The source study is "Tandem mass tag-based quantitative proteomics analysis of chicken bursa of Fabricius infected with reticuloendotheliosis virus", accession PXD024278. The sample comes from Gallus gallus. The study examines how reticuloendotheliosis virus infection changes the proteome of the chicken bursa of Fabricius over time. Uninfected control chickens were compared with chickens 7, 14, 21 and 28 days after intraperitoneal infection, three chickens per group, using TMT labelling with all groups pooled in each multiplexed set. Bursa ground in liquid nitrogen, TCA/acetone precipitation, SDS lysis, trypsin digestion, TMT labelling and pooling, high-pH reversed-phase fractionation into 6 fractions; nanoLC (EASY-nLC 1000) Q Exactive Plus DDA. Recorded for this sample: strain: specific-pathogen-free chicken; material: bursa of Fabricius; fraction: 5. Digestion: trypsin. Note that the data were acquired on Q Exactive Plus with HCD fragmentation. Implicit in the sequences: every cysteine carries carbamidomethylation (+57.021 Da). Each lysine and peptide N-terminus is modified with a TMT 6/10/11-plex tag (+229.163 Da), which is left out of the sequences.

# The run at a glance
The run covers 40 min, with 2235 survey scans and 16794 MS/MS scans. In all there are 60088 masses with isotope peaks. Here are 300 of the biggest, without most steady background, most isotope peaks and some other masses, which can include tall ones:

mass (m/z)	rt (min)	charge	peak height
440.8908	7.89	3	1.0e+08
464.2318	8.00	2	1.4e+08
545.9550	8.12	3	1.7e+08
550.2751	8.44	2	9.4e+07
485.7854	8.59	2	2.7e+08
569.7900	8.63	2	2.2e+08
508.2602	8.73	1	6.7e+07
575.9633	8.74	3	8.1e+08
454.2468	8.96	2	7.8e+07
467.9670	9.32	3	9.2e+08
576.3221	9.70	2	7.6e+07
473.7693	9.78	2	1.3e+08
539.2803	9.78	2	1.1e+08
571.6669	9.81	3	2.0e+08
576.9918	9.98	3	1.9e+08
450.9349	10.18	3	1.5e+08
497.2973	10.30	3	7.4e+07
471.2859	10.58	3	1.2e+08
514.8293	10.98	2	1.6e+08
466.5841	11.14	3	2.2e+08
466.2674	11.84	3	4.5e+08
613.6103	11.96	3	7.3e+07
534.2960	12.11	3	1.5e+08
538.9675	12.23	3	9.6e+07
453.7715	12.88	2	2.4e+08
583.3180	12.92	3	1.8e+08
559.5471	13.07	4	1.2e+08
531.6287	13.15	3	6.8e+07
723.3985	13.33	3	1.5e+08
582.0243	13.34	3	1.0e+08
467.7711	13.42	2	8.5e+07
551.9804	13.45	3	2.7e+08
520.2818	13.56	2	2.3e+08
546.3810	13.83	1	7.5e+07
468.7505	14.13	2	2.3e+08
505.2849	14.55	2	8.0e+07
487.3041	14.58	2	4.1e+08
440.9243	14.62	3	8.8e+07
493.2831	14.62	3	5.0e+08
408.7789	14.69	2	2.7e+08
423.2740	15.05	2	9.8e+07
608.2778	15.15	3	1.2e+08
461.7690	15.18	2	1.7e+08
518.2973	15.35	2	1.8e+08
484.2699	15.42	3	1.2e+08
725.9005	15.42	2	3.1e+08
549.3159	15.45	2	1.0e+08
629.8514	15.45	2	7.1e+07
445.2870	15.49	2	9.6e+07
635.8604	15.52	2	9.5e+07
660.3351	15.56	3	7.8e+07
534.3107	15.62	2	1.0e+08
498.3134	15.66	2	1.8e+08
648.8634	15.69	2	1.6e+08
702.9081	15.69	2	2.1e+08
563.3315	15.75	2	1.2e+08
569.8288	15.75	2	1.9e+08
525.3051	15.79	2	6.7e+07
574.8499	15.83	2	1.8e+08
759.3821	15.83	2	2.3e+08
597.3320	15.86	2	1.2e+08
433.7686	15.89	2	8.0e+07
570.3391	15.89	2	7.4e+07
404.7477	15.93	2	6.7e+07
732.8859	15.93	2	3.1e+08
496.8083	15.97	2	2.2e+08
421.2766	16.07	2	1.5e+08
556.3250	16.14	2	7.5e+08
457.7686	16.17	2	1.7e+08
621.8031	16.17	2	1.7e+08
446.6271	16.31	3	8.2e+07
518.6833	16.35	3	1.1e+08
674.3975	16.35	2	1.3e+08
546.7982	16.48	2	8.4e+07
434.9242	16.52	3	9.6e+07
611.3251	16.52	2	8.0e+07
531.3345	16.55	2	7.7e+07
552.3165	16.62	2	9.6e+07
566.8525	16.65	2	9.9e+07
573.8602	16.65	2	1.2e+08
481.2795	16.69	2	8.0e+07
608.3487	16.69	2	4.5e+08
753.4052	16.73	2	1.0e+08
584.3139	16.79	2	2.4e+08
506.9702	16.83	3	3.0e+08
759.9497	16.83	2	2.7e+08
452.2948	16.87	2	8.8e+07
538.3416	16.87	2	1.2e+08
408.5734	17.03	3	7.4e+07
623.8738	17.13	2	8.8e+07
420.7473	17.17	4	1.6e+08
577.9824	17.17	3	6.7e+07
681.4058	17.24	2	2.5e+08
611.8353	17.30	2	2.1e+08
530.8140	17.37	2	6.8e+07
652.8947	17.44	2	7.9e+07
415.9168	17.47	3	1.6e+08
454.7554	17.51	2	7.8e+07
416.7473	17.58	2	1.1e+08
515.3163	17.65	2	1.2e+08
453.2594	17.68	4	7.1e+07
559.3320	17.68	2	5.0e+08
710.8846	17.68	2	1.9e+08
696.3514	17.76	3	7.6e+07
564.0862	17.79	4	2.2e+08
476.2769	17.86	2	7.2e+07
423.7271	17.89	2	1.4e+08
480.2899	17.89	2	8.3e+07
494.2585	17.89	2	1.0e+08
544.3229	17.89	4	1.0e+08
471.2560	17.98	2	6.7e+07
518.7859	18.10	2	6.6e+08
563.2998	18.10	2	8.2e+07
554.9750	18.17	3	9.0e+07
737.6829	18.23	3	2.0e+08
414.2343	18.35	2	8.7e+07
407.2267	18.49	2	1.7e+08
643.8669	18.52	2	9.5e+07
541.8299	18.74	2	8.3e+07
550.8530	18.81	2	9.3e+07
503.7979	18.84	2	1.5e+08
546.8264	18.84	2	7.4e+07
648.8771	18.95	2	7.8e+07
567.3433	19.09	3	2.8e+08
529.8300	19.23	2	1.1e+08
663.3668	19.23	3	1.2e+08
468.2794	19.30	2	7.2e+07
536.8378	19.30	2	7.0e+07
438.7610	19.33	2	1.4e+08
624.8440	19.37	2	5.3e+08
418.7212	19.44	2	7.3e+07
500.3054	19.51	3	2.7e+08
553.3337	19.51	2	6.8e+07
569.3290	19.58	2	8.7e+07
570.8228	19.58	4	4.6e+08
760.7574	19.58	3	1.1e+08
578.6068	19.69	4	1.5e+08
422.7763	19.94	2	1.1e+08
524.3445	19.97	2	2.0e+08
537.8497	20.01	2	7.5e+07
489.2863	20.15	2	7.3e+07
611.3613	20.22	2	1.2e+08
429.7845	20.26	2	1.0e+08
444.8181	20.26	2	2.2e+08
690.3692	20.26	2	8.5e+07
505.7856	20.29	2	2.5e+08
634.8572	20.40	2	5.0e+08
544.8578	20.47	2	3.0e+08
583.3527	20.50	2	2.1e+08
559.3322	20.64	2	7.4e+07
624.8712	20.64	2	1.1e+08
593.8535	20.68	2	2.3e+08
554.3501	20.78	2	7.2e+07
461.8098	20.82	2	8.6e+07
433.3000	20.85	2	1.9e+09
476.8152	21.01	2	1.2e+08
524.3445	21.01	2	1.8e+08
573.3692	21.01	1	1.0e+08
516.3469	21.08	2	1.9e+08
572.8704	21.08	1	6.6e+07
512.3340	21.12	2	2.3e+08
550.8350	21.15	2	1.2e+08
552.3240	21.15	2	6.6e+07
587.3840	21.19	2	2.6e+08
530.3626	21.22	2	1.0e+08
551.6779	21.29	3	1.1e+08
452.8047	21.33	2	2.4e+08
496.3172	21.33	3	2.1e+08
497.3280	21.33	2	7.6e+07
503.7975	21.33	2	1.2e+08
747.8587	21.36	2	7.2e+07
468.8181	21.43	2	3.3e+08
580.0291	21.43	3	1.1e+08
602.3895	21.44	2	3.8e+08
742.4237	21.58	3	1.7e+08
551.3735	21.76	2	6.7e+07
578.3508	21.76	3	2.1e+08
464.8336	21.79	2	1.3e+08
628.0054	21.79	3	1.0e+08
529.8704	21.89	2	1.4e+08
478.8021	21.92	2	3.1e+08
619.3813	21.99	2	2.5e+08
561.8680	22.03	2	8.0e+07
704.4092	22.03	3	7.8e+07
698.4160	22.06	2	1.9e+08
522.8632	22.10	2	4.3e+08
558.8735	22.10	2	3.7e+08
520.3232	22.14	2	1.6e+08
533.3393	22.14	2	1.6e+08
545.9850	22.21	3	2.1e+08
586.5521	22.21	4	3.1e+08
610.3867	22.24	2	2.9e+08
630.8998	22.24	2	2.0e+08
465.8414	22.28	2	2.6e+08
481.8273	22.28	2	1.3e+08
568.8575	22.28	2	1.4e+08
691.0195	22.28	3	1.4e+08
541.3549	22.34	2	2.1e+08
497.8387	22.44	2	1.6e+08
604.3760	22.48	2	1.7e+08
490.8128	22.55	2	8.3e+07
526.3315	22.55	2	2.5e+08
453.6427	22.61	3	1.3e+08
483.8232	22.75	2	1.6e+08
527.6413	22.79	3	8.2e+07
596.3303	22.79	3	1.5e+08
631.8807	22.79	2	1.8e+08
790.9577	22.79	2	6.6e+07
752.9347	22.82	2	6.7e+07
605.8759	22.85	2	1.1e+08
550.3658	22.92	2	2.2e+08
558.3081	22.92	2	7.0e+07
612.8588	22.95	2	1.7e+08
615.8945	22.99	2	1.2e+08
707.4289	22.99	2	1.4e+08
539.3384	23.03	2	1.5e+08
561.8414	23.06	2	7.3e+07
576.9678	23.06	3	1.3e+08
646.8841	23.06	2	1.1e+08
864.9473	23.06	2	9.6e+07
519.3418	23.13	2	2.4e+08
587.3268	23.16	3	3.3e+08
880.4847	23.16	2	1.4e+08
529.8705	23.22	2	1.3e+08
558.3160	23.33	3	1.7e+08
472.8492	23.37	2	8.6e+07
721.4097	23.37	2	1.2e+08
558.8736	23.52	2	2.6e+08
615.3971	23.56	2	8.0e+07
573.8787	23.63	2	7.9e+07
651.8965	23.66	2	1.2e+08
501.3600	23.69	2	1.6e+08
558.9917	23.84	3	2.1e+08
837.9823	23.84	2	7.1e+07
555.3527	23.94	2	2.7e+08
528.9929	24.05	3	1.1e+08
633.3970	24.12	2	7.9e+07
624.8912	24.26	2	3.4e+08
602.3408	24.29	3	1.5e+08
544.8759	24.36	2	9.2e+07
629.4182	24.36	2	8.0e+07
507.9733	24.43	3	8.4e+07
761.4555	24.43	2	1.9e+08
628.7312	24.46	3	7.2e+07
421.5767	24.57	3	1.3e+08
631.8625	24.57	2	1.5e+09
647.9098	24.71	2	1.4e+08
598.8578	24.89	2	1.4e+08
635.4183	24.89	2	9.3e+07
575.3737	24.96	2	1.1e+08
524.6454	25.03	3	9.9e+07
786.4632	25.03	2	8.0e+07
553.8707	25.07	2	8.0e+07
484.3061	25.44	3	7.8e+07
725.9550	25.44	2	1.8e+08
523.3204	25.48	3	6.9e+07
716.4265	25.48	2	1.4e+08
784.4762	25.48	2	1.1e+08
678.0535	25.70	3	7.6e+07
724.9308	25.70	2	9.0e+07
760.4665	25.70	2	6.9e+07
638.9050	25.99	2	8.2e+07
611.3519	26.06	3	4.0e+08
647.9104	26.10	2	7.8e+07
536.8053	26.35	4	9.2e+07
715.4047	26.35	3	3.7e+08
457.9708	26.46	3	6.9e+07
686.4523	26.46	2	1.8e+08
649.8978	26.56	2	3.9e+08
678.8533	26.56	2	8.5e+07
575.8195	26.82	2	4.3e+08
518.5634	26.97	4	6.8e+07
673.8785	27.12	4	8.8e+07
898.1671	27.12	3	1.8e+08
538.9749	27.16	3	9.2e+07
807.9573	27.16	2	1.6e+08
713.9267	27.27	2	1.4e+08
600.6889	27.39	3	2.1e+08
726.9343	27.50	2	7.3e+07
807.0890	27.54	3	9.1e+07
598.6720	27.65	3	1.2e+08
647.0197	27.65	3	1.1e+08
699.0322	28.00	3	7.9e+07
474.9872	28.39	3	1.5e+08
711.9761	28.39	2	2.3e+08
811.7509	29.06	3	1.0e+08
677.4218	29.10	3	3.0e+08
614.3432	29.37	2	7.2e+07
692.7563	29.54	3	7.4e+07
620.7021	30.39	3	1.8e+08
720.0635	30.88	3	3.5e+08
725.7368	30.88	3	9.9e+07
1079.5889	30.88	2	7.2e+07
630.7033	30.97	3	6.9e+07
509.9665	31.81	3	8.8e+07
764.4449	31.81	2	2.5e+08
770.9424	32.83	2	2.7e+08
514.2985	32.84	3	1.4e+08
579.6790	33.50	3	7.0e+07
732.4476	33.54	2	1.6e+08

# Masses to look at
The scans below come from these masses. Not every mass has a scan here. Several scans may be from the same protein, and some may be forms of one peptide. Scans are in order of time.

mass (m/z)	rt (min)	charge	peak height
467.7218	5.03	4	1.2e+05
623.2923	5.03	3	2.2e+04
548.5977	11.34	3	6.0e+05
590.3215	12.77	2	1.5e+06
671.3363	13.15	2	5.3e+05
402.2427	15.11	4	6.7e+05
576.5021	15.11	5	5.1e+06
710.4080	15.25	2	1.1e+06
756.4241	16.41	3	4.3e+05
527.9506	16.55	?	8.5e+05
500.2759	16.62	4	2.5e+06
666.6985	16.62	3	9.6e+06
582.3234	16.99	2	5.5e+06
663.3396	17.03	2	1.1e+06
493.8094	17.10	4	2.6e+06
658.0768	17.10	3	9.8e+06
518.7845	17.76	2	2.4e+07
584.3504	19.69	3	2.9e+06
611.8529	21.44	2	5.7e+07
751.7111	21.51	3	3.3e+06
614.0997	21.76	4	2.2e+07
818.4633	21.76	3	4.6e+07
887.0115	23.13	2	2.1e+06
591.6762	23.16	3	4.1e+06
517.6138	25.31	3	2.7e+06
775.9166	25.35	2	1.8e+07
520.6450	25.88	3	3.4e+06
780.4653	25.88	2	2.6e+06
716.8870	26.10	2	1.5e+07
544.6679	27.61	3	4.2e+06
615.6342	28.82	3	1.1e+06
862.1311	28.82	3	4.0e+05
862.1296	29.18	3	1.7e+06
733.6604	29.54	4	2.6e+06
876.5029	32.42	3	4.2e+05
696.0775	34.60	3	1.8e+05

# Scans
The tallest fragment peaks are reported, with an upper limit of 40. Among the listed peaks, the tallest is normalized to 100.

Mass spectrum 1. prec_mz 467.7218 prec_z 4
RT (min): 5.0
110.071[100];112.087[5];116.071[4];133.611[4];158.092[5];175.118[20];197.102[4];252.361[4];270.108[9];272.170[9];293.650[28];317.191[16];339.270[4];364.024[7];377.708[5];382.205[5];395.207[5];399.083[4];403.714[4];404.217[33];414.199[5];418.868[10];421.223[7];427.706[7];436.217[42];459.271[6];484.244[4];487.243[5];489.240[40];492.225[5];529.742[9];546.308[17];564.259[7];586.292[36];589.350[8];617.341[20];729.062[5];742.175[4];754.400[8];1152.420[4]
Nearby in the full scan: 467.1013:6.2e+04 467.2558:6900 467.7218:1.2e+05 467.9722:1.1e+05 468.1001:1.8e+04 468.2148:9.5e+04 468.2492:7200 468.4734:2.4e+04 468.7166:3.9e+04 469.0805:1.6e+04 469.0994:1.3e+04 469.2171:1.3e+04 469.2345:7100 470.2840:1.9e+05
Peptide: TQSAHSCGSHPGDAAR (prob. 99%)
Source protein: TOG array regulator of axonemal microtubules 1 (FAM179B, A0A8V0YZJ4)
Marked peaks: 110.071 [imm(H)] | 489.240 [y5+] | 586.292 [y6+] | 293.650 [y6++] | 175.118 [y1+] | 617.341 [b4+] | 546.308 [b3+] | 317.191 [y3+] | 529.742 [b8++] | 270.108 [internal PGD] | 754.400 [b5+] | 589.350 [a4+] | 564.259 [b9-H2O++] | 421.223 [b6++] | 459.271 [b2+] | 112.087 [imm(R-NH3)] | 377.708 [b5++] | 158.092 [y1-NH3+] | 492.225 [b7-H2O++]

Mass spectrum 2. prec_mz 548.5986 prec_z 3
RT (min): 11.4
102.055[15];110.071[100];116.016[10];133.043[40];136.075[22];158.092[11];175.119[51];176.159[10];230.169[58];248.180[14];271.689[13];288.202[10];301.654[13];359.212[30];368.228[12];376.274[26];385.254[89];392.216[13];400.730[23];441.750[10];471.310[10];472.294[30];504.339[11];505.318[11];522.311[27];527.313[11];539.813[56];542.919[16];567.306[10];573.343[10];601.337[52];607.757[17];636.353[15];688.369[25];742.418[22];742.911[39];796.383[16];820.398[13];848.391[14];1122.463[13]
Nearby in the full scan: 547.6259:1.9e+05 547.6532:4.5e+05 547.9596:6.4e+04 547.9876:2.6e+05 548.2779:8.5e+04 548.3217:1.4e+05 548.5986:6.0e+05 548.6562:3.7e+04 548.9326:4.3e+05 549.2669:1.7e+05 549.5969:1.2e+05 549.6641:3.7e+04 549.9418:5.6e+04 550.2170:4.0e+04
Peptide: ELESCCNHPLR (prob. 99%)
Source protein: Pleckstrin homology and RhoGEF domain containing G4 (PLEKHG4, A0A8V0ZJ14)
Marked peaks: 110.071 [imm(H)] | 385.254 [y3+] | 230.169 [cleaved tag] | 601.337 [b3+] | 175.119 [y1+] | 133.043 [imm(C(cam))] | 359.212 [b1+] | 472.294 [b2+] | 522.311 [y4+] | 688.369 [b4+] | 542.919 [precursor-NH3+++] | 796.383 [y6+] | 636.353 [y5+] | 102.055 [imm(E)] | 848.391 [b5+] | 820.398 [a5+] | 1122.463 [b7+] | 368.228 [y3-NH3+] | 158.092 [y1-NH3+] | 288.202 [y2+] | 573.343 [a3+]

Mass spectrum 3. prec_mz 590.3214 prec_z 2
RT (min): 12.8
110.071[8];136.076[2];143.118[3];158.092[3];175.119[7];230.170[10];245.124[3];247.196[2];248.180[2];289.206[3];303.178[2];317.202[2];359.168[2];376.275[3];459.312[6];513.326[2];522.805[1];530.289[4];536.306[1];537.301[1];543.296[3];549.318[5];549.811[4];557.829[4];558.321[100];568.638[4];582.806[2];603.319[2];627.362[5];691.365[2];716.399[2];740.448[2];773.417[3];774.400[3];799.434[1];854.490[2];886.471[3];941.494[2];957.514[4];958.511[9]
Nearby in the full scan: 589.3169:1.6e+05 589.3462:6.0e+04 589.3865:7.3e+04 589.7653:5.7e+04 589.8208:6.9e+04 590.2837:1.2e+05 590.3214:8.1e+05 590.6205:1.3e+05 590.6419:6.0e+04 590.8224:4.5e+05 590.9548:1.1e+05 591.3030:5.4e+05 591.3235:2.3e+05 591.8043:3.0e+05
Peptide: SM[Oxidation]ININSR (prob. 90%)
Source protein: Arginine--tRNA ligase, cytoplasmic (RARS1, Q5ZM11)
Marked peaks: 558.321 [precursor-CH4SO++] | 230.170 [cleaved tag] | 175.119 [y1+] | 627.362 [b4-CH4SO+] | 289.206 [a1+] | 158.092 [y1-NH3+] | 245.124 [y2-NH3+] | 513.326 [b3-CH4SO+] | 740.448 [b5-CH4SO+] | 854.490 [b6-CH4SO+] | 691.365 [b4+] | 317.202 [b1+] | 716.399 [y6+] | 359.168 [y3-NH3+] | 603.319 [y5+]

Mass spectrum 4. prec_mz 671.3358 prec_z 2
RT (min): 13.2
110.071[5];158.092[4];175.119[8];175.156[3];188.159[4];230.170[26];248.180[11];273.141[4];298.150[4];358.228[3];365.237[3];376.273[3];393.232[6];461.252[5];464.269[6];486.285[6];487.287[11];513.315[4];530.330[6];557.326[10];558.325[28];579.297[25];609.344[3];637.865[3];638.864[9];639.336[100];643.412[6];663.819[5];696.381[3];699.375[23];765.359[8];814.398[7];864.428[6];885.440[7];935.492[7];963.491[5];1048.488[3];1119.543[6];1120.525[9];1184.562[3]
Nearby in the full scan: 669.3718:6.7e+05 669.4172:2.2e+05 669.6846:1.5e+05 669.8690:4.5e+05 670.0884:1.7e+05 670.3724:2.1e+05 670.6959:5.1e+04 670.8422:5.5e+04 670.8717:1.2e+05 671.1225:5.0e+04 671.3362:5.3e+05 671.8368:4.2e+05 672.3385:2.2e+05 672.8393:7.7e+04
Peptide: YADGEVVM[Oxidation]GR (prob. 99%)
Source protein: Delta(14)-sterol reductase LBR (LBR, P23913)
Marked peaks: 639.336 [precursor-CH4SO++] | 230.170 [cleaved tag] | 579.297 [b3+] | 699.375 [y7-CH4SO+] | 765.359 [b5+] | 175.119 [y1+] | 814.398 [y8-CH4SO+] | 885.440 [y9-CH4SO+] | 393.232 [b1+] | 864.428 [b6+] | 464.269 [b2+] | 963.491 [b7+] | 158.092 [y1-NH3+] | 513.315 [y5-CH4SO+] | 365.237 [a1+]

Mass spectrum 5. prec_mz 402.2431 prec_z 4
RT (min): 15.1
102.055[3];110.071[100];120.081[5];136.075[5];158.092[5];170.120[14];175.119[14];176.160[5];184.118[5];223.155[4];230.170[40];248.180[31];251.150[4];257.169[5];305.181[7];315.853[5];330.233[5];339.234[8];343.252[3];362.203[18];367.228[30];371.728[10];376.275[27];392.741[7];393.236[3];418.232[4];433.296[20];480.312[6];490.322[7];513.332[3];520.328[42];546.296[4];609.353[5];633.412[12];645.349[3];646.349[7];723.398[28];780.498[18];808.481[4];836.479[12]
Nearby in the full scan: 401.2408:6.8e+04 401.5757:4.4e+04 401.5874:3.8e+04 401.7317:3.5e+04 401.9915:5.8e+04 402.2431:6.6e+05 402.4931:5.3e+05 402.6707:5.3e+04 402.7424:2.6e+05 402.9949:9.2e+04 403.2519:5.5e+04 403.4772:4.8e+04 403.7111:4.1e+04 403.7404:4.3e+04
Peptide: HIENIHLSGK (prob. 99%)
Source protein: Zinc finger protein 462 (ZNF462, A0A8V0YNC3)
Marked peaks: 110.071 [imm(H)] | 520.328 [y3+] | 230.170 [cleaved tag] | 367.228 [b1+] | 723.398 [b4+] | 376.275 [y1+] | 433.296 [y2+] | 362.203 [b4++] | 633.412 [y4+] | 836.479 [b5+] | 339.234 [a1+] | 305.181 [b3++] | 480.312 [b2+] | 609.353 [b3+] | 184.118 [b1++] | 251.150 [internal IH] | 808.481 [a5+] | 223.155 [internal IH-CO] | 102.055 [imm(E)]

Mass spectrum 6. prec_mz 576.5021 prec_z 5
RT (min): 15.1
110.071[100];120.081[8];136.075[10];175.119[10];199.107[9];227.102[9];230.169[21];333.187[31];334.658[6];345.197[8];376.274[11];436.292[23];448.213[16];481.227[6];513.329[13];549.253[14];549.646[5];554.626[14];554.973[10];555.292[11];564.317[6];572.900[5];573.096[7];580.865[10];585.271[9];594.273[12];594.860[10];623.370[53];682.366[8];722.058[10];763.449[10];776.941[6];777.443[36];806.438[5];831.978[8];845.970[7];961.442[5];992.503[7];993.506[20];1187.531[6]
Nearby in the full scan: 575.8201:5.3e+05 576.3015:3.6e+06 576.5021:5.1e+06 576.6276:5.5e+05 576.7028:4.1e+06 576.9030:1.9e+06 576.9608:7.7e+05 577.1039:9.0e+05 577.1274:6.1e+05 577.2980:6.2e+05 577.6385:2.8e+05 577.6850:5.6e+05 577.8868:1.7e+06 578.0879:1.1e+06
Peptide: GINKPGYGPPNHPEAGFHTN[Deamidated]GTR picked at isotope +1 (prob. 60%)
Source protein: RNA binding motif protein 12B (RBM12B, Q5ZHZ9), if the peptide is right
Marked peaks: 110.071 [imm(H)] | 623.370 [b8++] | 777.443 [b11++] | 333.187 [y3+] | 436.292 [b4++] | 230.169 [cleaved tag] | 448.213 [y4+] | 549.253 [y5+] | 513.329 [b6++] | 594.273 [y11++] | 136.075 [imm(Y)] | 175.119 [y1+] | 594.860 [b7++] | 227.102 [internal PE] | 585.271 [y11-H2O++] | 199.107 [internal PE-CO] | 682.366 [b16+++] | 120.081 [imm(F)] | 845.970 [b12++] | 573.096 [precursor-NH3^5 isotope] | 1187.531 [y11+] | 481.227 [y9++] | 564.317 [b12+++] | 334.658 [y6-H2O++] | 572.900 [precursor-NH3^5] | 961.442 [y9+]

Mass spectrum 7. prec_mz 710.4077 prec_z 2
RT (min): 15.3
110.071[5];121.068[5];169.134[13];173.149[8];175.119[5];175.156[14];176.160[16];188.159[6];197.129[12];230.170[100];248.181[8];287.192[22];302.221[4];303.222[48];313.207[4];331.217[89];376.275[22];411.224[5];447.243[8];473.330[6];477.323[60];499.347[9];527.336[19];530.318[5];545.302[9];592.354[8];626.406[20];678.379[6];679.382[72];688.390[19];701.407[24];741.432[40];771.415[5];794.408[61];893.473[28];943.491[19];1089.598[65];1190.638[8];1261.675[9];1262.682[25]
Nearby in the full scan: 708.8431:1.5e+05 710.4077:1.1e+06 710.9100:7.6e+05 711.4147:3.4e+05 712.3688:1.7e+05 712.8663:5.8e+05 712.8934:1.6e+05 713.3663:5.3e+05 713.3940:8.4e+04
Peptide: TPVVN[Deamidated]SDTK (prob. 99%)
Source protein: Small-subunit processome Utp12 domain-containing protein (RCJMB04_2a19, Q5ZMH2)
Marked peaks: 230.170 [cleaved tag] | 331.217 [b1+] | 679.382 [y4+] | 1089.598 [y8+] | 794.408 [y5+] | 477.323 [y2+] | 303.222 [a1+] | 741.432 [b5+] | 893.473 [y6+] | 701.407 [precursor-H2O++] | 376.275 [y1+] | 626.406 [b4+] | 527.336 [b3+] | 943.491 [b7+] | 169.134 [internal PV-CO] | 197.129 [internal PV] | 499.347 [a3+] | 545.302 [y8++] | 447.243 [y6++] | 592.354 [y3+] | 411.224 [internal PVVN[Deamidated]]

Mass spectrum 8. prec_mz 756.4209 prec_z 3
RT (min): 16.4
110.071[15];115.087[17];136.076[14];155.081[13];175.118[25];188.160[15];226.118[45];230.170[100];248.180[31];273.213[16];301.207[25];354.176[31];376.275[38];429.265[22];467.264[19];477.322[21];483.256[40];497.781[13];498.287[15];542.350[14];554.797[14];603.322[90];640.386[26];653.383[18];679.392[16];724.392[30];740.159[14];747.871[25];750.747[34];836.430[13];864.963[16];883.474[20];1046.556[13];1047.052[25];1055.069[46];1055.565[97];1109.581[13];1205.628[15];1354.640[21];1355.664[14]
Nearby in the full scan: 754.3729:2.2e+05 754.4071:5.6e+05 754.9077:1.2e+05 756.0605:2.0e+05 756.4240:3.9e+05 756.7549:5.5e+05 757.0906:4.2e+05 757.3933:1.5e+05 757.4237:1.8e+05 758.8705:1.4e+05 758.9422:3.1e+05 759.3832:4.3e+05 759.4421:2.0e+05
Peptide: AQLAEEKEQENYK (prob. 99%)
Source protein: Centriolin (CNTRL, A0A8V1A9Y6)
Marked peaks: 230.170 [cleaved tag] | 376.275 [y1+] | 750.747 [precursor-NH3+++] | 301.207 [b1+] | 429.265 [b2+] | 653.383 [y3+] | 864.963 [b11++] | 273.213 [a1+] | 679.392 [b8++] | 136.076 [imm(Y)] | 542.350 [b3+]

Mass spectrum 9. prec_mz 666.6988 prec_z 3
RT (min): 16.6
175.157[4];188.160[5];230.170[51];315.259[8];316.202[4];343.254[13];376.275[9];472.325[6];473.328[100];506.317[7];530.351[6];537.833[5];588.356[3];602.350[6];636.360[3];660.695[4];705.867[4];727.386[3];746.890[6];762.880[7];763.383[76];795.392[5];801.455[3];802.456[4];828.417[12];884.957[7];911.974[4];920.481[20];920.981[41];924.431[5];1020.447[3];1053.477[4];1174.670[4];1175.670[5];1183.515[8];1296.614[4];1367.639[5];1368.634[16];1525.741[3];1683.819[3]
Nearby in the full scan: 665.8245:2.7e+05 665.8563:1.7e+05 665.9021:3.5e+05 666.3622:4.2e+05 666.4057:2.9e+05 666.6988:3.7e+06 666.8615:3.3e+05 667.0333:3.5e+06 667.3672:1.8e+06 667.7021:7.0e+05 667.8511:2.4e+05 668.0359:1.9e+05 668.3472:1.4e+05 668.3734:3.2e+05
Peptide: LYCEEEKDPK (prob. 99%)
Source protein: Isoleucine--tRNA ligase, mitochondrial (IARS2, Q5ZKA2)
Marked peaks: 473.328 [y2+] | 763.383 [b8++] | 230.170 [cleaved tag] | 343.254 [b1+] | 828.417 [y9++] | 376.275 [y1+] | 315.259 [a1+] | 506.317 [b2+] | 602.350 [y6++] | 746.890 [y8++] | 537.833 [y5++] | 924.431 [b5+] | 795.392 [b4+] | 705.867 [b7++] | 660.695 [precursor-H2O+++] | 1053.477 [b6+] | 588.356 [y3+] | 1525.741 [b8+]

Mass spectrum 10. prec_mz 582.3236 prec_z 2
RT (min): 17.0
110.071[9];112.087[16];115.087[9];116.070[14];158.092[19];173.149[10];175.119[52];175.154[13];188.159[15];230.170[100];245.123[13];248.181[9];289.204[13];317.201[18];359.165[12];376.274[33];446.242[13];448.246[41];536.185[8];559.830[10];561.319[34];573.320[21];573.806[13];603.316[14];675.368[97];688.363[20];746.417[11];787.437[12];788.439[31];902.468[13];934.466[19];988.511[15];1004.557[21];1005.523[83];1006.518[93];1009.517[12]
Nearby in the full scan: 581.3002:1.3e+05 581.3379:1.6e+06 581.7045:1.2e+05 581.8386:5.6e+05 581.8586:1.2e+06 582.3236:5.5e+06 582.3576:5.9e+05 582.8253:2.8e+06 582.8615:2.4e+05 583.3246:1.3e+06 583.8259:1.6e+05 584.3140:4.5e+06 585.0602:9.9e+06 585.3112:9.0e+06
Compared with scan 3, this peptide measures about 16.00 Da lighter. Shared peaks include that scan's b1+, y1+ and y5+. Moved by the same mass: that scan's b4+ to 675.368.
Peptide: SMININSR (prob. 98%)
Source protein: Arginine--tRNA ligase, cytoplasmic (RARS1, Q5ZM11)
Marked peaks: 230.170 [cleaved tag] | 675.368 [b4+] | 175.119 [y1+] | 448.246 [b2+] | 561.319 [b3+] | 788.439 [b5+] | 573.320 [precursor-H2O++] | 158.092 [y1-NH3+] | 317.201 [b1+] | 112.087 [imm(R-NH3)] | 603.316 [y5+] | 573.806 [precursor-NH3++] | 245.123 [y2-NH3+] | 289.204 [a1+] | 359.165 [y3-NH3+]

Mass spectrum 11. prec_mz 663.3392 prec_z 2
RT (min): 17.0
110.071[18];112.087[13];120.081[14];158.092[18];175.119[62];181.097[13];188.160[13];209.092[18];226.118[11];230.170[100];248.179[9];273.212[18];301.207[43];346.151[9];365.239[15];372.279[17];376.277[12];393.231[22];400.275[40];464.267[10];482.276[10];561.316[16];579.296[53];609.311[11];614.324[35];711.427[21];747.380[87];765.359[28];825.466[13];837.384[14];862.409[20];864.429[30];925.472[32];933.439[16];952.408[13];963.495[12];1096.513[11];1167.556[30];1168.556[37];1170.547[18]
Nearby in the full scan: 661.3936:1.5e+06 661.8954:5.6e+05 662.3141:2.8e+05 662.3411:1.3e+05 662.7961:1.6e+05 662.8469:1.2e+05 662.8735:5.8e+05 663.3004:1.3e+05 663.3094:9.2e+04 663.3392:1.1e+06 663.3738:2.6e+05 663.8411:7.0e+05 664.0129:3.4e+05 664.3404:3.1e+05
Relative to scan 4, the neutral mass is about 15.99 Da lighter. Shared peaks include that scan's b1+, b2+, b3+, b5+, b6+, b7+ and y1+.
Peptide: YADGEVVMGR (prob. 99%)
Source protein: Delta(14)-sterol reductase LBR (LBR, P23913)
Marked peaks: 230.170 [cleaved tag] | 747.380 [y7+] | 175.119 [y1+] | 579.296 [b3+] | 864.429 [b6+] | 765.359 [b5+] | 393.231 [b1+] | 862.409 [y8+] | 158.092 [y1-NH3+] | 561.316 [y5+] | 933.439 [y9+] | 365.239 [a1+] | 112.087 [imm(R-NH3)] | 963.495 [b7+] | 464.267 [b2+] | 346.151 [y3-NH3+]
Looks chimeric with: AVPVDNPVER, 2+, precursor 662.87. Ions: 400.275 [b2+] | 614.324 [y5+] | 711.427 [b5+] | 825.466 [b6+] | 925.472 [y8+]

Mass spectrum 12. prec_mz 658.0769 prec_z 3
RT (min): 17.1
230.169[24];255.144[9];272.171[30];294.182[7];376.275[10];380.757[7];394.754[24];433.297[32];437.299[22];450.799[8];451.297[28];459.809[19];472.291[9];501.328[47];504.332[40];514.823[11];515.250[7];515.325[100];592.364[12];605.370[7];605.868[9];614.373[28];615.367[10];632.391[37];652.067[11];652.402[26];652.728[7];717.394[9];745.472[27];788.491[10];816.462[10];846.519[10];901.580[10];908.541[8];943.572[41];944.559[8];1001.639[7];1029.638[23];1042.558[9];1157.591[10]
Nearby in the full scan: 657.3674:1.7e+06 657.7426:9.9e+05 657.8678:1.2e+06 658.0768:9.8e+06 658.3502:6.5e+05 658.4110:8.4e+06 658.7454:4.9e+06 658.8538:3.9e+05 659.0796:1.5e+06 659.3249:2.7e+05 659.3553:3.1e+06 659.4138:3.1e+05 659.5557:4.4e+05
Peptide: KSNLQPTLQAGK (prob. 99%)
Source protein: Cell cycle control protein 50A (TMEM30A, Q5F362)
Marked peaks: 515.325 [b5++] | 943.572 [y7+] | 504.332 [y3+] | 632.391 [y4+] | 433.297 [y2+] | 451.297 [b4++] | 614.373 [b7++] | 745.472 [y5+] | 652.402 [precursor-NH3+++] | 230.169 [cleaved tag] | 394.754 [b3++] | 1029.638 [b5+] | 652.067 [precursor-H2O+++] | 901.580 [b4+] | 788.491 [b3+] | 846.519 [y6+] | 376.275 [y1+] | 615.367 [y4-NH3+] | 605.868 [b7-NH3++] | 472.291 [y7++] | 605.370 [b7-H2O++]

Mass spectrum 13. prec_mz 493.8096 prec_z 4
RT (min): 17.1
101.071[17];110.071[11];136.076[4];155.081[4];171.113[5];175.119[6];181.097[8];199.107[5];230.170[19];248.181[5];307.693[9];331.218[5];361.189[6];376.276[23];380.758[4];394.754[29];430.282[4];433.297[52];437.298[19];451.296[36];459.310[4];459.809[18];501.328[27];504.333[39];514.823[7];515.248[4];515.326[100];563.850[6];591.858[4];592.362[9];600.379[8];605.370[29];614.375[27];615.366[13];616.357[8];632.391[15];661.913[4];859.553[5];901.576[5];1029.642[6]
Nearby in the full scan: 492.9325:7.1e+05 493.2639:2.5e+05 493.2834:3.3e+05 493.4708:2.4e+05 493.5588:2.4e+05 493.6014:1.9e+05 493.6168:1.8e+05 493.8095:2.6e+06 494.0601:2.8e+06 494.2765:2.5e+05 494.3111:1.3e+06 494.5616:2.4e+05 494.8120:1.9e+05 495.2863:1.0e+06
The same neutral mass as scan 12, in a different charge state and at about the same time. The peaks in common include that scan's b4++, b5+, b5++, b7++, y1+, y2+, y3+ and y4+.
Peptide: KSNLQPTLQAGK (prob. 99%)
Source protein: Cell cycle control protein 50A (TMEM30A, Q5F362)
Marked peaks: 515.326 [b5++] | 433.297 [y2+] | 504.333 [y3+] | 451.296 [b4++] | 605.370 [b7-H2O++] | 394.754 [b3++] | 614.375 [b7++] | 376.276 [y1+] | 230.170 [cleaved tag] | 101.071 [imm(Q)] | 632.391 [y4+] | 615.366 [y4-NH3+] | 181.097 [internal PT-H2O] | 563.850 [b6++] | 1029.642 [b5+] | 171.113 [internal PT-CO] | 199.107 [internal PT] | 901.576 [b4+] | 661.913 [b8-H2O++]

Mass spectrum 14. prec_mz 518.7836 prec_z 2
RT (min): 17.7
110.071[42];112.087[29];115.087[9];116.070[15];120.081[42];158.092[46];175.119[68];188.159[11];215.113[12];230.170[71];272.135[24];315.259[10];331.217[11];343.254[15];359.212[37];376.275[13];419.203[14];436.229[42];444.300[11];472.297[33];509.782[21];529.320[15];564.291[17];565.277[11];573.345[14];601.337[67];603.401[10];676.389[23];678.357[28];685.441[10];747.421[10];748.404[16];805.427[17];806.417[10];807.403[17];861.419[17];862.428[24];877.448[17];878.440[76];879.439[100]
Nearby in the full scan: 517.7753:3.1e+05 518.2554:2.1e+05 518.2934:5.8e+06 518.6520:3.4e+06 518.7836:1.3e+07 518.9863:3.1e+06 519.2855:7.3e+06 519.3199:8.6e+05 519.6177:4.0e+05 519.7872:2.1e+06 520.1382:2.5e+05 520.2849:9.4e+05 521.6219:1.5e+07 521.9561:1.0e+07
Peptide: ELEFGGR (prob. 99%)
Source protein: Delta(14)-sterol reductase LBR (LBR, P23913)
Marked peaks: 230.170 [cleaved tag] | 175.119 [y1+] | 601.337 [b3+] | 158.092 [y1-NH3+] | 436.229 [y4+] | 120.081 [imm(F)] | 359.212 [b1+] | 472.297 [b2+] | 112.087 [imm(R-NH3)] | 678.357 [y6+] | 272.135 [y3-NH3+] | 509.782 [precursor-H2O++] | 805.427 [b5+] | 748.404 [b4+] | 419.203 [y4-NH3+] | 573.345 [a3+] | 215.113 [y2-NH3+] | 331.217 [a1+] | 444.300 [a2+] | 565.277 [y5+]

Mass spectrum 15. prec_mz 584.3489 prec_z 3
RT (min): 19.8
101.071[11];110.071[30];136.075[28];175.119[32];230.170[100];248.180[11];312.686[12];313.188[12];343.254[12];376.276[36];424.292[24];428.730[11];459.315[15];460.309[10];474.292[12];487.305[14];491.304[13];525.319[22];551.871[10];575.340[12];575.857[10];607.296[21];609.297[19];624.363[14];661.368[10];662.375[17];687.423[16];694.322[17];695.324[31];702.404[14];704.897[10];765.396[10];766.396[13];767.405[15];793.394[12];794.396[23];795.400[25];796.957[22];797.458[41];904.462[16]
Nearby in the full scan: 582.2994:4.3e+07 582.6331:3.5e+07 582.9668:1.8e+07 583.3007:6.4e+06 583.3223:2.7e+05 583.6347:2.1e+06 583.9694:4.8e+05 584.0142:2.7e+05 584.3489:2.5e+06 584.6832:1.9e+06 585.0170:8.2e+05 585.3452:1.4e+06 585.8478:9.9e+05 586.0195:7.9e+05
Peptide: LMIDSDKNK (prob. 98%)
Source protein: Plastin-3 (PLS3, A0A1D5PE96)
Marked peaks: 230.170 [cleaved tag] | 376.276 [y1+] | 424.292 [y3++] | 525.319 [y5++] | 904.462 [b6+] | 702.404 [b4+] | 343.254 [b1+] | 474.292 [b2+] | 704.897 [y8++]

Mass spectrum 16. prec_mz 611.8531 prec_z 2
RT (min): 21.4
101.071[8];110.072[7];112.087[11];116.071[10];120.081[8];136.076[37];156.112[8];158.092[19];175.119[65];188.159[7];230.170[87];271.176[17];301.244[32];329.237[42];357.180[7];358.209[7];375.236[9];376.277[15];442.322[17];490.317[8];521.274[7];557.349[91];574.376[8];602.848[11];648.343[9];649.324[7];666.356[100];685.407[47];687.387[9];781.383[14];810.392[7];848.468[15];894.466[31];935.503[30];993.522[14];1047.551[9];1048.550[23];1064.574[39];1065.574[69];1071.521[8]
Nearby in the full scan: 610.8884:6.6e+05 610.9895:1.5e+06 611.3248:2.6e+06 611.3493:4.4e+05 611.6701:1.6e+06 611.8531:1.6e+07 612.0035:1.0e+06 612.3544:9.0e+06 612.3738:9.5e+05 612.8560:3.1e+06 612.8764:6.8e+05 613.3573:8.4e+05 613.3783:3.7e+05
Peptide: VLDQYSLR (prob. 99%)
Source protein: Delta(14)-sterol reductase LBR (LBR, P23913)
Marked peaks: 666.356 [y5+] | 557.349 [b3+] | 230.170 [cleaved tag] | 175.119 [y1+] | 685.407 [b4+] | 329.237 [b1+] | 136.076 [imm(Y)] | 301.244 [a1+] | 894.466 [y7+] | 935.503 [b6+] | 158.092 [y1-NH3+] | 271.176 [y2-NH3+] | 442.322 [b2+] | 848.468 [b5+] | 781.383 [y6+] | 112.087 [imm(R-NH3)] | 602.848 [precursor-H2O++] | 375.236 [y3+] | 648.343 [y5-H2O+] | 101.071 [imm(Q)] | 521.274 [y4-NH3+] | 649.324 [y5-NH3+] | 358.209 [y3-NH3+]

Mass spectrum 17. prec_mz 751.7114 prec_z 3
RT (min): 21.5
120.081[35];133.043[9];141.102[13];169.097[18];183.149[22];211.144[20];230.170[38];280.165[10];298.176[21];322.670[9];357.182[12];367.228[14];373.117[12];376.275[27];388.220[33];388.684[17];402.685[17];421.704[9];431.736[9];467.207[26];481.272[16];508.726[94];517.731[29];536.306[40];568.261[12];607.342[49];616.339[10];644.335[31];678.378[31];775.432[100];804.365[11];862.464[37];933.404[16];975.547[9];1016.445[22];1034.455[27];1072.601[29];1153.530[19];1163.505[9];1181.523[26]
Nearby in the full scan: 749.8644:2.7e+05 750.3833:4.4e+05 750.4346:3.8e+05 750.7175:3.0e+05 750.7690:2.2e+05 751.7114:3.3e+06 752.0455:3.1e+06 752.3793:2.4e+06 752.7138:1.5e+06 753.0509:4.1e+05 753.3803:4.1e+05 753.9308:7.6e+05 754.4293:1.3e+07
Peptide: HNYCETFPLSPAACK (prob. 99%)
Source protein: Bifunctional arginine demethylase and lysyl-hydroxylase JMJD6 (JMJD6, Q5ZMK5)
Marked peaks: 775.432 [y5+] | 508.726 [b6-H2O++] | 607.342 [y3+] | 536.306 [y2+] | 230.170 [cleaved tag] | 862.464 [y6+] | 120.081 [imm(F)] | 388.220 [y5++] | 644.335 [b3+] | 678.378 [y4+] | 517.731 [b6++] | 1072.601 [y8+] | 376.275 [y1+] | 1034.455 [b6+] | 467.207 [b5++] | 1181.523 [b7+] | 183.149 [internal PL-CO] | 1016.445 [b6-H2O+] | 298.176 [internal PLS] | 211.144 [internal PL] | 1153.530 [a7+] | 169.097 [internal PA] | 402.685 [b4++] | 933.404 [b5+] | 481.272 [b2+] | 367.228 [b1+] | 141.102 [internal PA-CO] | 804.365 [b4+] | 280.165 [internal PLS-H2O] | 616.339 [a3+] | 322.670 [b3++] | 133.043 [imm(C(cam))] | 975.547 [y7+] | 431.736 [y6++] | 1163.505 [b7-H2O+]

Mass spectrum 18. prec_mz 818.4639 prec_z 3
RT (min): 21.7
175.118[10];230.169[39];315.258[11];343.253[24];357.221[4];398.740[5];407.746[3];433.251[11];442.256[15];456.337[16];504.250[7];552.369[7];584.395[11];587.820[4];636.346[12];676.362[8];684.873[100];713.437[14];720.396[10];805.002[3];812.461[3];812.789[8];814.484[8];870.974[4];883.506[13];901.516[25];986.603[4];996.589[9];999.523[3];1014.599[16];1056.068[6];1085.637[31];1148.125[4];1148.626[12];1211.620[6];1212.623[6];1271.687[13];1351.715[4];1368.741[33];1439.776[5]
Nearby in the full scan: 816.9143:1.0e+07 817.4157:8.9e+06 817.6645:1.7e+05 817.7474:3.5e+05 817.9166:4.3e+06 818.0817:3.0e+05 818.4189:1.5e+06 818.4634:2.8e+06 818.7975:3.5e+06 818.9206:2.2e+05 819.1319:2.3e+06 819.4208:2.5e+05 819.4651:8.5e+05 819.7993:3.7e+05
Peptide: IIQETSLAPPKPSENNTR (prob. 99%)
Source protein: Delta(14)-sterol reductase LBR (LBR, P23913)
Marked peaks: 684.873 [y10++] | 230.169 [cleaved tag] | 1368.741 [y10+] | 1085.637 [b8+] | 901.516 [b6+] | 343.253 [b1+] | 456.337 [b2+] | 1014.599 [b7+] | 713.437 [b4+] | 1271.687 [y9+] | 883.506 [b6-H2O+] | 636.346 [y9++] | 584.395 [b3+] | 315.258 [a1+] | 720.396 [y11++] | 175.118 [y1+] | 996.589 [b7-H2O+] | 812.789 [precursor-NH3+++] | 814.484 [b5+] | 676.362 [y10-NH3++] | 504.250 [y4+] | 552.369 [internal PPK] | 1056.068 [y17++] | 1439.776 [y11+] | 870.974 [y14++] | 1351.715 [y10-NH3+] | 587.820 [y8++] | 986.603 [a7+] | 812.461 [precursor-H2O+++] | 999.523 [y16++]

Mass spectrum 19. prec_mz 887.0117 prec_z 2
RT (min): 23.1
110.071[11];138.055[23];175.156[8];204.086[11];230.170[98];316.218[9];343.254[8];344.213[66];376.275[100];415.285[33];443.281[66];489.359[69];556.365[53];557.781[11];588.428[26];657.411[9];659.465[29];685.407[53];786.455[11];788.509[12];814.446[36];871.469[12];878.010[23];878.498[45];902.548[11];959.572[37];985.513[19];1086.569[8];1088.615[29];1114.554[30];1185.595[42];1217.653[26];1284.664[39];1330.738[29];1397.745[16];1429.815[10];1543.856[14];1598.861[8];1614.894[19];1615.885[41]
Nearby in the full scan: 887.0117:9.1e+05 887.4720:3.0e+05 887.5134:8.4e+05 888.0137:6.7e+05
Peptide: NVLEEGNEAVIK (prob. 99%)
Source protein: Isoleucine--tRNA ligase, mitochondrial (IARS2, Q5ZKA2)
Marked peaks: 376.275 [y1+] | 230.170 [cleaved tag] | 489.359 [y2+] | 443.281 [b2+] | 344.213 [b1+] | 685.407 [b4+] | 556.365 [b3+] | 878.498 [precursor-NH3++] | 1185.595 [b9+] | 1284.664 [b10+] | 959.572 [y7+] | 814.446 [b5+] | 415.285 [a2+] | 1114.554 [b8+] | 1330.738 [y10+] | 659.465 [y4+] | 1088.615 [y8+] | 588.428 [y3+] | 1217.653 [y9+] | 878.010 [precursor-H2O++] | 985.513 [b7+] | 1397.745 [b11+] | 788.509 [y5+] | 871.469 [b6+] | 902.548 [y6+] | 786.455 [a5+] | 1429.815 [y11+] | 316.218 [a1+] | 657.411 [a4+] | 1086.569 [a8+]

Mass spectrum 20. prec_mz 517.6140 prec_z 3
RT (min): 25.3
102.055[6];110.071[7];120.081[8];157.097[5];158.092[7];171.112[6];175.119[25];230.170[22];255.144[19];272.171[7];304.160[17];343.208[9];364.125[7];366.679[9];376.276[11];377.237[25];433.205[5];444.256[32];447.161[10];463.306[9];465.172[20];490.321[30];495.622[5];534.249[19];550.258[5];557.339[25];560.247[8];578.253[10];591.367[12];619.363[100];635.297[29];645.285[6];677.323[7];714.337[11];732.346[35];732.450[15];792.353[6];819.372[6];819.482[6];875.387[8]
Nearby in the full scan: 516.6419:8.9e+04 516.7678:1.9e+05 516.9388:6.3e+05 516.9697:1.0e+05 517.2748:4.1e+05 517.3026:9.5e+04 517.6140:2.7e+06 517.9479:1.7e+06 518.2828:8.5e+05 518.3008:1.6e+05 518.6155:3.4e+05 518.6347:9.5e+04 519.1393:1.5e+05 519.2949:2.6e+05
Peptide: FIEISPTTEER (prob. 99%)
Source protein: RNA binding motif protein 12B (RBM12B, Q5ZHZ9)
Marked peaks: 619.363 [b3+] | 732.346 [y6+] | 490.321 [b2+] | 635.297 [y5+] | 175.119 [y1+] | 377.237 [b1+] | 230.170 [cleaved tag] | 534.249 [y4+] | 304.160 [y2+] | 732.450 [b4+] | 591.367 [a3+] | 714.337 [y6-H2O+] | 366.679 [y6++] | 120.081 [imm(F)] | 158.092 [y1-NH3+] | 102.055 [imm(E)] | 819.482 [b5+] | 433.205 [y3+]

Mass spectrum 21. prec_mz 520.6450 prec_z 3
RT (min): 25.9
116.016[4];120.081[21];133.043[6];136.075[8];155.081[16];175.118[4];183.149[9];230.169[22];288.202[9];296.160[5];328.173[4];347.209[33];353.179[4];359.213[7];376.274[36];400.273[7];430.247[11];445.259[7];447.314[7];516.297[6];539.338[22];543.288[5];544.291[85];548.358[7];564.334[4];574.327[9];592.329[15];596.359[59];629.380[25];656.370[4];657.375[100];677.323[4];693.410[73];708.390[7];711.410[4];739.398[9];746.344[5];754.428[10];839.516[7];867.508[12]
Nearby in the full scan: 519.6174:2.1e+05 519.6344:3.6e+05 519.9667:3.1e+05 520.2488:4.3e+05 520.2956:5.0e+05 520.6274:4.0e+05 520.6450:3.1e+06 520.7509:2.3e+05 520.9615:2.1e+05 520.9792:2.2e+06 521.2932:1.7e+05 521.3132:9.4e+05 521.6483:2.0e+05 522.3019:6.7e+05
Peptide: EANLPLPGYK (prob. 99%)
Source protein: Plastin-3 (PLS3, A0A1D5PE96)
Marked peaks: 657.375 [b4+] | 544.291 [b3+] | 693.410 [y4+] | 596.359 [y3+] | 376.274 [y1+] | 347.209 [y4++] | 629.380 [a4+] | 539.338 [y2+] | 230.169 [cleaved tag] | 155.081 [internal PG] | 867.508 [b6+] | 430.247 [b2+] | 754.428 [b5+] | 136.075 [imm(Y)] | 359.213 [b1+] | 839.516 [a6+] | 516.297 [a3+]

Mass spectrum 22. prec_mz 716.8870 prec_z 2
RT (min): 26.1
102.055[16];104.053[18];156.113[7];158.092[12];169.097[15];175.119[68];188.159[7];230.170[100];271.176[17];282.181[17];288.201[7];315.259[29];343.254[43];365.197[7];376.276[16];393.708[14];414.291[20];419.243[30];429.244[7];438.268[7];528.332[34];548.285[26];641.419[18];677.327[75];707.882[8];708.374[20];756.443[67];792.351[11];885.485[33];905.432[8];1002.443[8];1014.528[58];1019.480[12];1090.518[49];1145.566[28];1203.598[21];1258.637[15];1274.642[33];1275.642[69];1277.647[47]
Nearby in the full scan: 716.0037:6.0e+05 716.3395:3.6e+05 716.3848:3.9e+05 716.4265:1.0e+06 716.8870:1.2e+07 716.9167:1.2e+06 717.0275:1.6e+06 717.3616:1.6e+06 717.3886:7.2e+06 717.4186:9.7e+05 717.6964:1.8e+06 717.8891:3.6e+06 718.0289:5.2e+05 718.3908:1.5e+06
Peptide: LANIDEEMLR (prob. 99%)
Source protein: a variant or close relative of Arginine--tRNA ligase, cytoplasmic (RARS1, Q5ZM11)
Marked peaks: 230.170 [cleaved tag] | 677.327 [y5+] | 175.119 [y1+] | 756.443 [b5+] | 1014.528 [b7+] | 1090.518 [y9+] | 343.254 [b1+] | 528.332 [b3+] | 885.485 [b6+] | 419.243 [y3+] | 315.259 [a1+] | 1145.566 [b8+] | 548.285 [y4+] | 414.291 [b2+] | 708.374 [precursor-NH3++] | 104.053 [imm(M)] | 641.419 [b4+] | 271.176 [y2-NH3+] | 102.055 [imm(E)] | 158.092 [y1-NH3+] | 1019.480 [y8+] | 792.351 [y6+] | 707.882 [precursor-H2O++] | 905.432 [y7+] | 288.201 [y2+]

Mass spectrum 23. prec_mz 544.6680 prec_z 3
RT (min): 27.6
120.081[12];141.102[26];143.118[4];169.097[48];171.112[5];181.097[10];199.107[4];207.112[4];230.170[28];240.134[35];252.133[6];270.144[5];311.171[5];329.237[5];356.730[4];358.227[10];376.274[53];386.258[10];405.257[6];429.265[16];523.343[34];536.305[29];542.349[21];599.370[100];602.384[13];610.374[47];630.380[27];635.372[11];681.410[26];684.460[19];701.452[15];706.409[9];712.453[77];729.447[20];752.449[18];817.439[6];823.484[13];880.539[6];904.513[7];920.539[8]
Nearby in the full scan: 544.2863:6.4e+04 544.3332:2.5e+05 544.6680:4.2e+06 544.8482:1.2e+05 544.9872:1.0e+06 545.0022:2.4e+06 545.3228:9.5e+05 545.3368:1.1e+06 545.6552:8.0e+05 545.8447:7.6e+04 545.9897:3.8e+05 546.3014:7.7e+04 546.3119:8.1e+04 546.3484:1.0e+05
Peptide: QALGIPAAASFK (prob. 99%)
Source protein: Bifunctional purine biosynthesis protein ATIC (ATIC, P31335)
Marked peaks: 599.370 [b4+] | 712.453 [b5+] | 376.274 [y1+] | 169.097 [internal PA] | 610.374 [y3+] | 240.134 [internal PAA] | 523.343 [y2+] | 230.170 [cleaved tag] | 681.410 [y4+] | 141.102 [internal PA-CO] | 542.349 [b3+] | 684.460 [a5+] | 752.449 [y5+] | 429.265 [b2+] | 823.484 [y6+] | 120.081 [imm(F)] | 358.227 [b1+] | 920.539 [y7+] | 880.539 [b7+] | 311.171 [internal PAAA] | 171.112 [internal LG] | 143.118 [internal LG-CO]

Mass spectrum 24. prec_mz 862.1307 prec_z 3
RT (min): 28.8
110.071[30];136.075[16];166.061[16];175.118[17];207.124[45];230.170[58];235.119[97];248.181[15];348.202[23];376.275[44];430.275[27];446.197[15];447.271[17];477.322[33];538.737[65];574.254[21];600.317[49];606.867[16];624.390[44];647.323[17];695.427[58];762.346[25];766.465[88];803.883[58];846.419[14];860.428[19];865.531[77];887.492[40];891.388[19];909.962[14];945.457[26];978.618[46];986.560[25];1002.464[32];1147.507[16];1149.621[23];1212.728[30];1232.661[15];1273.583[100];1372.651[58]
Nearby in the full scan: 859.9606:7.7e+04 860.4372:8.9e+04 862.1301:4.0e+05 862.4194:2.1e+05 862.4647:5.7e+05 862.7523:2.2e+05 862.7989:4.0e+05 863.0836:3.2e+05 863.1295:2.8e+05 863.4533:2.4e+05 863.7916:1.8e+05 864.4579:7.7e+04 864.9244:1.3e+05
Peptide: TGPN[Deamidated]GSGGSGVGDVPHLVAAFTK (prob. 95%)
Source protein: RNA binding motif protein 12B (RBM12B, Q5ZHZ9)
Marked peaks: 1273.583 [b13+] | 235.119 [internal PH] | 766.465 [y5+] | 865.531 [y6+] | 230.170 [cleaved tag] | 803.883 [b16++] | 695.427 [y4+] | 1372.651 [b14+] | 600.317 [b4+] | 978.618 [y7+] | 207.124 [internal PH-CO] | 624.390 [y3+] | 376.275 [y1+] | 477.322 [y2+] | 1002.464 [b10+] | 110.071 [imm(H)] | 1212.728 [y9+] | 348.202 [internal PHL] | 860.428 [b17++] | 447.271 [internal VPHL] | 606.867 [y9++] | 909.962 [b18++]

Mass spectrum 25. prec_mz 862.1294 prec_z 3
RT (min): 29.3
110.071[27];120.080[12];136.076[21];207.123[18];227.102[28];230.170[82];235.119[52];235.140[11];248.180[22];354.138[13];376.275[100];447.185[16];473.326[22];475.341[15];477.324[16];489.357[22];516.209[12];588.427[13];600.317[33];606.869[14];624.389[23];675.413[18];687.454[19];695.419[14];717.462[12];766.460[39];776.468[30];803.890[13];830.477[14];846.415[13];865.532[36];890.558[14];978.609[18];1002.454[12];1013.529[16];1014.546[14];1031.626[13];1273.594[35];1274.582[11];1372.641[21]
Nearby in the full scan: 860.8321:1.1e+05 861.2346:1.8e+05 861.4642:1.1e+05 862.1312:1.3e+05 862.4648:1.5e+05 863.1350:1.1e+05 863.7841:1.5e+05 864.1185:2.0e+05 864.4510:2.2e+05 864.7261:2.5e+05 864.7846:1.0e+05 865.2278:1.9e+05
The same precursor as scan 24. Recurring here: scan 24's y1+, y2+, y3+, y4+, y5+, y6+, y7+ and y9++.
Peptide: TGPN[Deamidated]GSGGSGVGDVPHLVAAFTK (prob. 95%)
Source protein: RNA binding motif protein 12B (RBM12B, Q5ZHZ9)
Marked peaks: 376.275 [y1+] | 230.170 [cleaved tag] | 235.119 [internal PH] | 766.460 [y5+] | 865.532 [y6+] | 1273.594 [b13+] | 600.317 [b4+] | 110.071 [imm(H)] | 624.389 [y3+] | 1372.641 [b14+] | 978.609 [y7+] | 207.123 [internal PH-CO] | 477.324 [y2+] | 606.869 [y9++] | 695.419 [y4+] | 803.890 [b16++] | 120.080 [imm(F)] | 1002.454 [b10+]

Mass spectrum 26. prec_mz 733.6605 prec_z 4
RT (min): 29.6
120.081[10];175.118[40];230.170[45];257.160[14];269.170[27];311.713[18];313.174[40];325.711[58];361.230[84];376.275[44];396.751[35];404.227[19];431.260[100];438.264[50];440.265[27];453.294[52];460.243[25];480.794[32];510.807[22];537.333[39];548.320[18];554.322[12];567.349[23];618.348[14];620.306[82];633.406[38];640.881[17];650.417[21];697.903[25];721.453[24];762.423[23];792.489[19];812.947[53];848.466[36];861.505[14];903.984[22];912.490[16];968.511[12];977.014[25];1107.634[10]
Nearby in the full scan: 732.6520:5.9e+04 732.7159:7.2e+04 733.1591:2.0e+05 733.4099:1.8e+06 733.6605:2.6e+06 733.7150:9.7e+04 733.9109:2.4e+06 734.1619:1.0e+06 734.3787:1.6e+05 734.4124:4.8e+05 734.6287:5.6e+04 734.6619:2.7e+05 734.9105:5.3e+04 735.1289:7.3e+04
Peptide: AHVLAASVEQATENFLDKGDK picked at isotope +1 (prob. 99%)
Source protein: Catenin alpha-1 (CTNNA1, A0A8V0XTR4)
Marked peaks: 431.260 [b7-H2O++] | 361.230 [b5++] | 325.711 [b4++] | 812.947 [y10++] | 453.294 [y4++] | 438.264 [b2+] | 230.170 [cleaved tag] | 376.275 [y1+] | 537.333 [b3+] | 848.466 [y11++] | 396.751 [b6++] | 480.794 [b8-H2O++] | 440.265 [b7++] | 269.170 [b3++] | 697.903 [y8++] | 977.014 [y13++] | 721.453 [b5+] | 762.423 [y9++] | 567.349 [y6++] | 903.984 [y12-NH3++] | 510.807 [y5++] | 650.417 [b4+] | 792.489 [b6+] | 548.320 [y3+] | 640.881 [y7++] | 912.490 [y12++] | 618.348 [b10++] | 861.505 [b7-H2O+] | 968.511 [y13-NH3++] | 554.322 [b9++] | 120.081 [imm(F)] | 1107.634 [b9+]

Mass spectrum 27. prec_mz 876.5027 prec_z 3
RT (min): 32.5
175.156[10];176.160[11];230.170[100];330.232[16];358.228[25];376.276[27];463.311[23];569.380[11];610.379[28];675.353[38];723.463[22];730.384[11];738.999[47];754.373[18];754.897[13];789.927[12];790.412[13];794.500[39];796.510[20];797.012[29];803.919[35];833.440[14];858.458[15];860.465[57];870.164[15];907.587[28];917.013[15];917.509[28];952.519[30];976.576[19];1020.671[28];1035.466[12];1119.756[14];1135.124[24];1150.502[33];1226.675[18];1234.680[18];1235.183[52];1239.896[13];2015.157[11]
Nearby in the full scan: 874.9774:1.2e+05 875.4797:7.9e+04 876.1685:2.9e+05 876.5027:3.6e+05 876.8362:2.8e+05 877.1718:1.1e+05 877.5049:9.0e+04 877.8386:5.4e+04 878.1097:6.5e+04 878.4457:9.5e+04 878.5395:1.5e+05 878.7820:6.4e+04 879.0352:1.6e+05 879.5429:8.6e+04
Peptide: QTTDSASDDKVLIALFSK picked at isotope +1 (prob. 99%)
Source protein: Plexin-B2 (PLXNB2, A0A8V0X4N3)
Marked peaks: 230.170 [cleaved tag] | 860.465 [b12++] | 738.999 [y9++] | 794.500 [y5+] | 675.353 [b4+] | 803.919 [b11++] | 1150.502 [b9+] | 952.519 [b14++] | 797.012 [y10++ isotope] | 1020.671 [y7+] | 610.379 [y3+] | 917.509 [b13++ isotope] | 907.587 [y6+] | 376.276 [y1+] | 358.228 [b1+] | 1135.124 [y17++] | 463.311 [y2+] | 723.463 [y4+] | 796.510 [y10++] | 976.576 [y14++] | 754.373 [b10++] | 330.232 [a1+] | 917.013 [b13++] | 870.164 [precursor-H2O+++] | 1035.466 [b8+]

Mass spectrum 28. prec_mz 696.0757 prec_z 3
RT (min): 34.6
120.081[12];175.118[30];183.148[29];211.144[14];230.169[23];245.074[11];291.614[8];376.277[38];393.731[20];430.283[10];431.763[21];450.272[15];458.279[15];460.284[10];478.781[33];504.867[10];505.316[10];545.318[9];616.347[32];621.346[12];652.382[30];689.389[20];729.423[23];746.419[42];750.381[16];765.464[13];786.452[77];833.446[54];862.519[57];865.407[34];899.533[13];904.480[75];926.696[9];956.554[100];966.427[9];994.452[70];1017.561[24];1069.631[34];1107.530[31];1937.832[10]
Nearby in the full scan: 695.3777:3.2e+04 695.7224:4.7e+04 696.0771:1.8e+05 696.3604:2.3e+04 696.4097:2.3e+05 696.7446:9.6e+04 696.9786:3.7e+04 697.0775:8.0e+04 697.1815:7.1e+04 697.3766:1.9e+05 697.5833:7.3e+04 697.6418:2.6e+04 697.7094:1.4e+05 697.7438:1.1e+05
Peptide: SLN[Deamidated]ALGLGLIASGGTATALR (prob. 99%)
Source protein: Bifunctional purine biosynthesis protein ATIC (ATIC, P31335)
Marked peaks: 956.554 [b8+] | 786.452 [b6+] | 904.480 [y10+] | 833.446 [y9+] | 746.419 [y8+] | 1069.631 [b9+] | 616.347 [b4+] | 175.118 [y1+] | 1017.561 [y11+] | 230.169 [cleaved tag] | 729.423 [b5+] | 689.389 [y7+] | 899.533 [b7+] | 430.283 [b2+] | 460.284 [y4+]

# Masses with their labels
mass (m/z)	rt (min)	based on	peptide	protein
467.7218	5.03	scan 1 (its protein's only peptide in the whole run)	TQSAHSCGSHPGDAAR	FAM179B (rests on one peptide)
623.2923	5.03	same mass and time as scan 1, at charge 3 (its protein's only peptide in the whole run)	TQSAHSCGSHPGDAAR	FAM179B (rests on one peptide)
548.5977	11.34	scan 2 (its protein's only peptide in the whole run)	ELESCCNHPLR	PLEKHG4 (rests on one peptide)
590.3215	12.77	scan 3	SM[Oxidation]ININSR	RARS1
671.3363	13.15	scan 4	YADGEVVM[Oxidation]GR	LBR
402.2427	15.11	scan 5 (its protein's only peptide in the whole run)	HIENIHLSGK	ZNF462 (rests on one peptide)
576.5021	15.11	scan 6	GINKPGYGPPNHPEAGFHTN[Deamidated]GTR picked at isotope +1 (uncertain)	RBM12B, if the peptide is right
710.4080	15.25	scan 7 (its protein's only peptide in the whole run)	TPVVN[Deamidated]SDTK	Small-subunit processome Utp12 domain-containing protein (Q5ZMH2) (rests on one peptide)
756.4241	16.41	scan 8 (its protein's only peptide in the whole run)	AQLAEEKEQENYK	CNTRL (rests on one peptide)
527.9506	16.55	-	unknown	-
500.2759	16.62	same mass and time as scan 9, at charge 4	LYCEEEKDPK	IARS2
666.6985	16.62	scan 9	LYCEEEKDPK	IARS2
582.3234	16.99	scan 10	SMININSR	RARS1
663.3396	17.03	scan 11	YADGEVVMGR	LBR
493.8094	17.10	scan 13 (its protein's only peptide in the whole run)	KSNLQPTLQAGK	TMEM30A (rests on one peptide)
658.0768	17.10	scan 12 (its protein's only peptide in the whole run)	KSNLQPTLQAGK	TMEM30A (rests on one peptide)
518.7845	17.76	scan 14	ELEFGGR	LBR
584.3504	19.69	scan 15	LMIDSDKNK	PLS3
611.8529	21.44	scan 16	VLDQYSLR	LBR
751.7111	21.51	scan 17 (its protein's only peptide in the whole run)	HNYCETFPLSPAACK	JMJD6 (rests on one peptide)
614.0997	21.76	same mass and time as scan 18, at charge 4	IIQETSLAPPKPSENNTR	LBR
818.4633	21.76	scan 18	IIQETSLAPPKPSENNTR	LBR
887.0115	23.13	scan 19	NVLEEGNEAVIK	IARS2
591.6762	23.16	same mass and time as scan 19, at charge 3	NVLEEGNEAVIK	IARS2
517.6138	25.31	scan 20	FIEISPTTEER	RBM12B
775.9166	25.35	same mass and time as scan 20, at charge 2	FIEISPTTEER	RBM12B
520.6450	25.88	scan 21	EANLPLPGYK	PLS3
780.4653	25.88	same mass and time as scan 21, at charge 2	EANLPLPGYK	PLS3
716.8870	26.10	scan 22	LANIDEEMLR	a variant or close relative of RARS1
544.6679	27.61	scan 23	QALGIPAAASFK	ATIC
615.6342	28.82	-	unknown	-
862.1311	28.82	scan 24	TGPN[Deamidated]GSGGSGVGDVPHLVAAFTK	RBM12B
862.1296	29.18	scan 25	TGPN[Deamidated]GSGGSGVGDVPHLVAAFTK	RBM12B
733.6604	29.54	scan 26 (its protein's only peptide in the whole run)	AHVLAASVEQATENFLDKGDK picked at isotope +1	CTNNA1 (rests on one peptide)
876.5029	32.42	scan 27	QTTDSASDDKVLIALFSK picked at isotope +1	PLXNB2
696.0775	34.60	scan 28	SLN[Deamidated]ALGLGLIASGGTATALR	ATIC

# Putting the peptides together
- Scans 3, 10 and 22: 2 peptides of Arginine--tRNA ligase, cytoplasmic (RARS1, Q5ZM11) or of its close relatives.
- Scans 4, 11, 14, 16 and 18: 4 peptides of Delta(14)-sterol reductase LBR (LBR, P23913). These scans cover residues 6-15, 109-126, 159-166 and 199-205 of its 637 residues.
- Scans 9 and 19: 2 peptides of Isoleucine--tRNA ligase, mitochondrial (IARS2, Q5ZKA2). These scans cover residues 419-430 and 791-800 of its 1000 residues.
- Scans 15 and 21: 2 peptides of Plastin-3 (PLS3, A0A1D5PE96). These scans cover residues 41-50 and 58-66 of its 637 residues.
- Scans 20, 24 and 25: 2 peptides of RNA binding motif protein 12B (RBM12B, Q5ZHZ9). These scans cover residues 104-126 and 241-251 of its 698 residues. Scan 6 may belong here too.
- Scans 23 and 28: 2 peptides of Bifunctional purine biosynthesis protein ATIC (ATIC, P31335). These scans cover residues 24-43 and 256-267 of its 593 residues.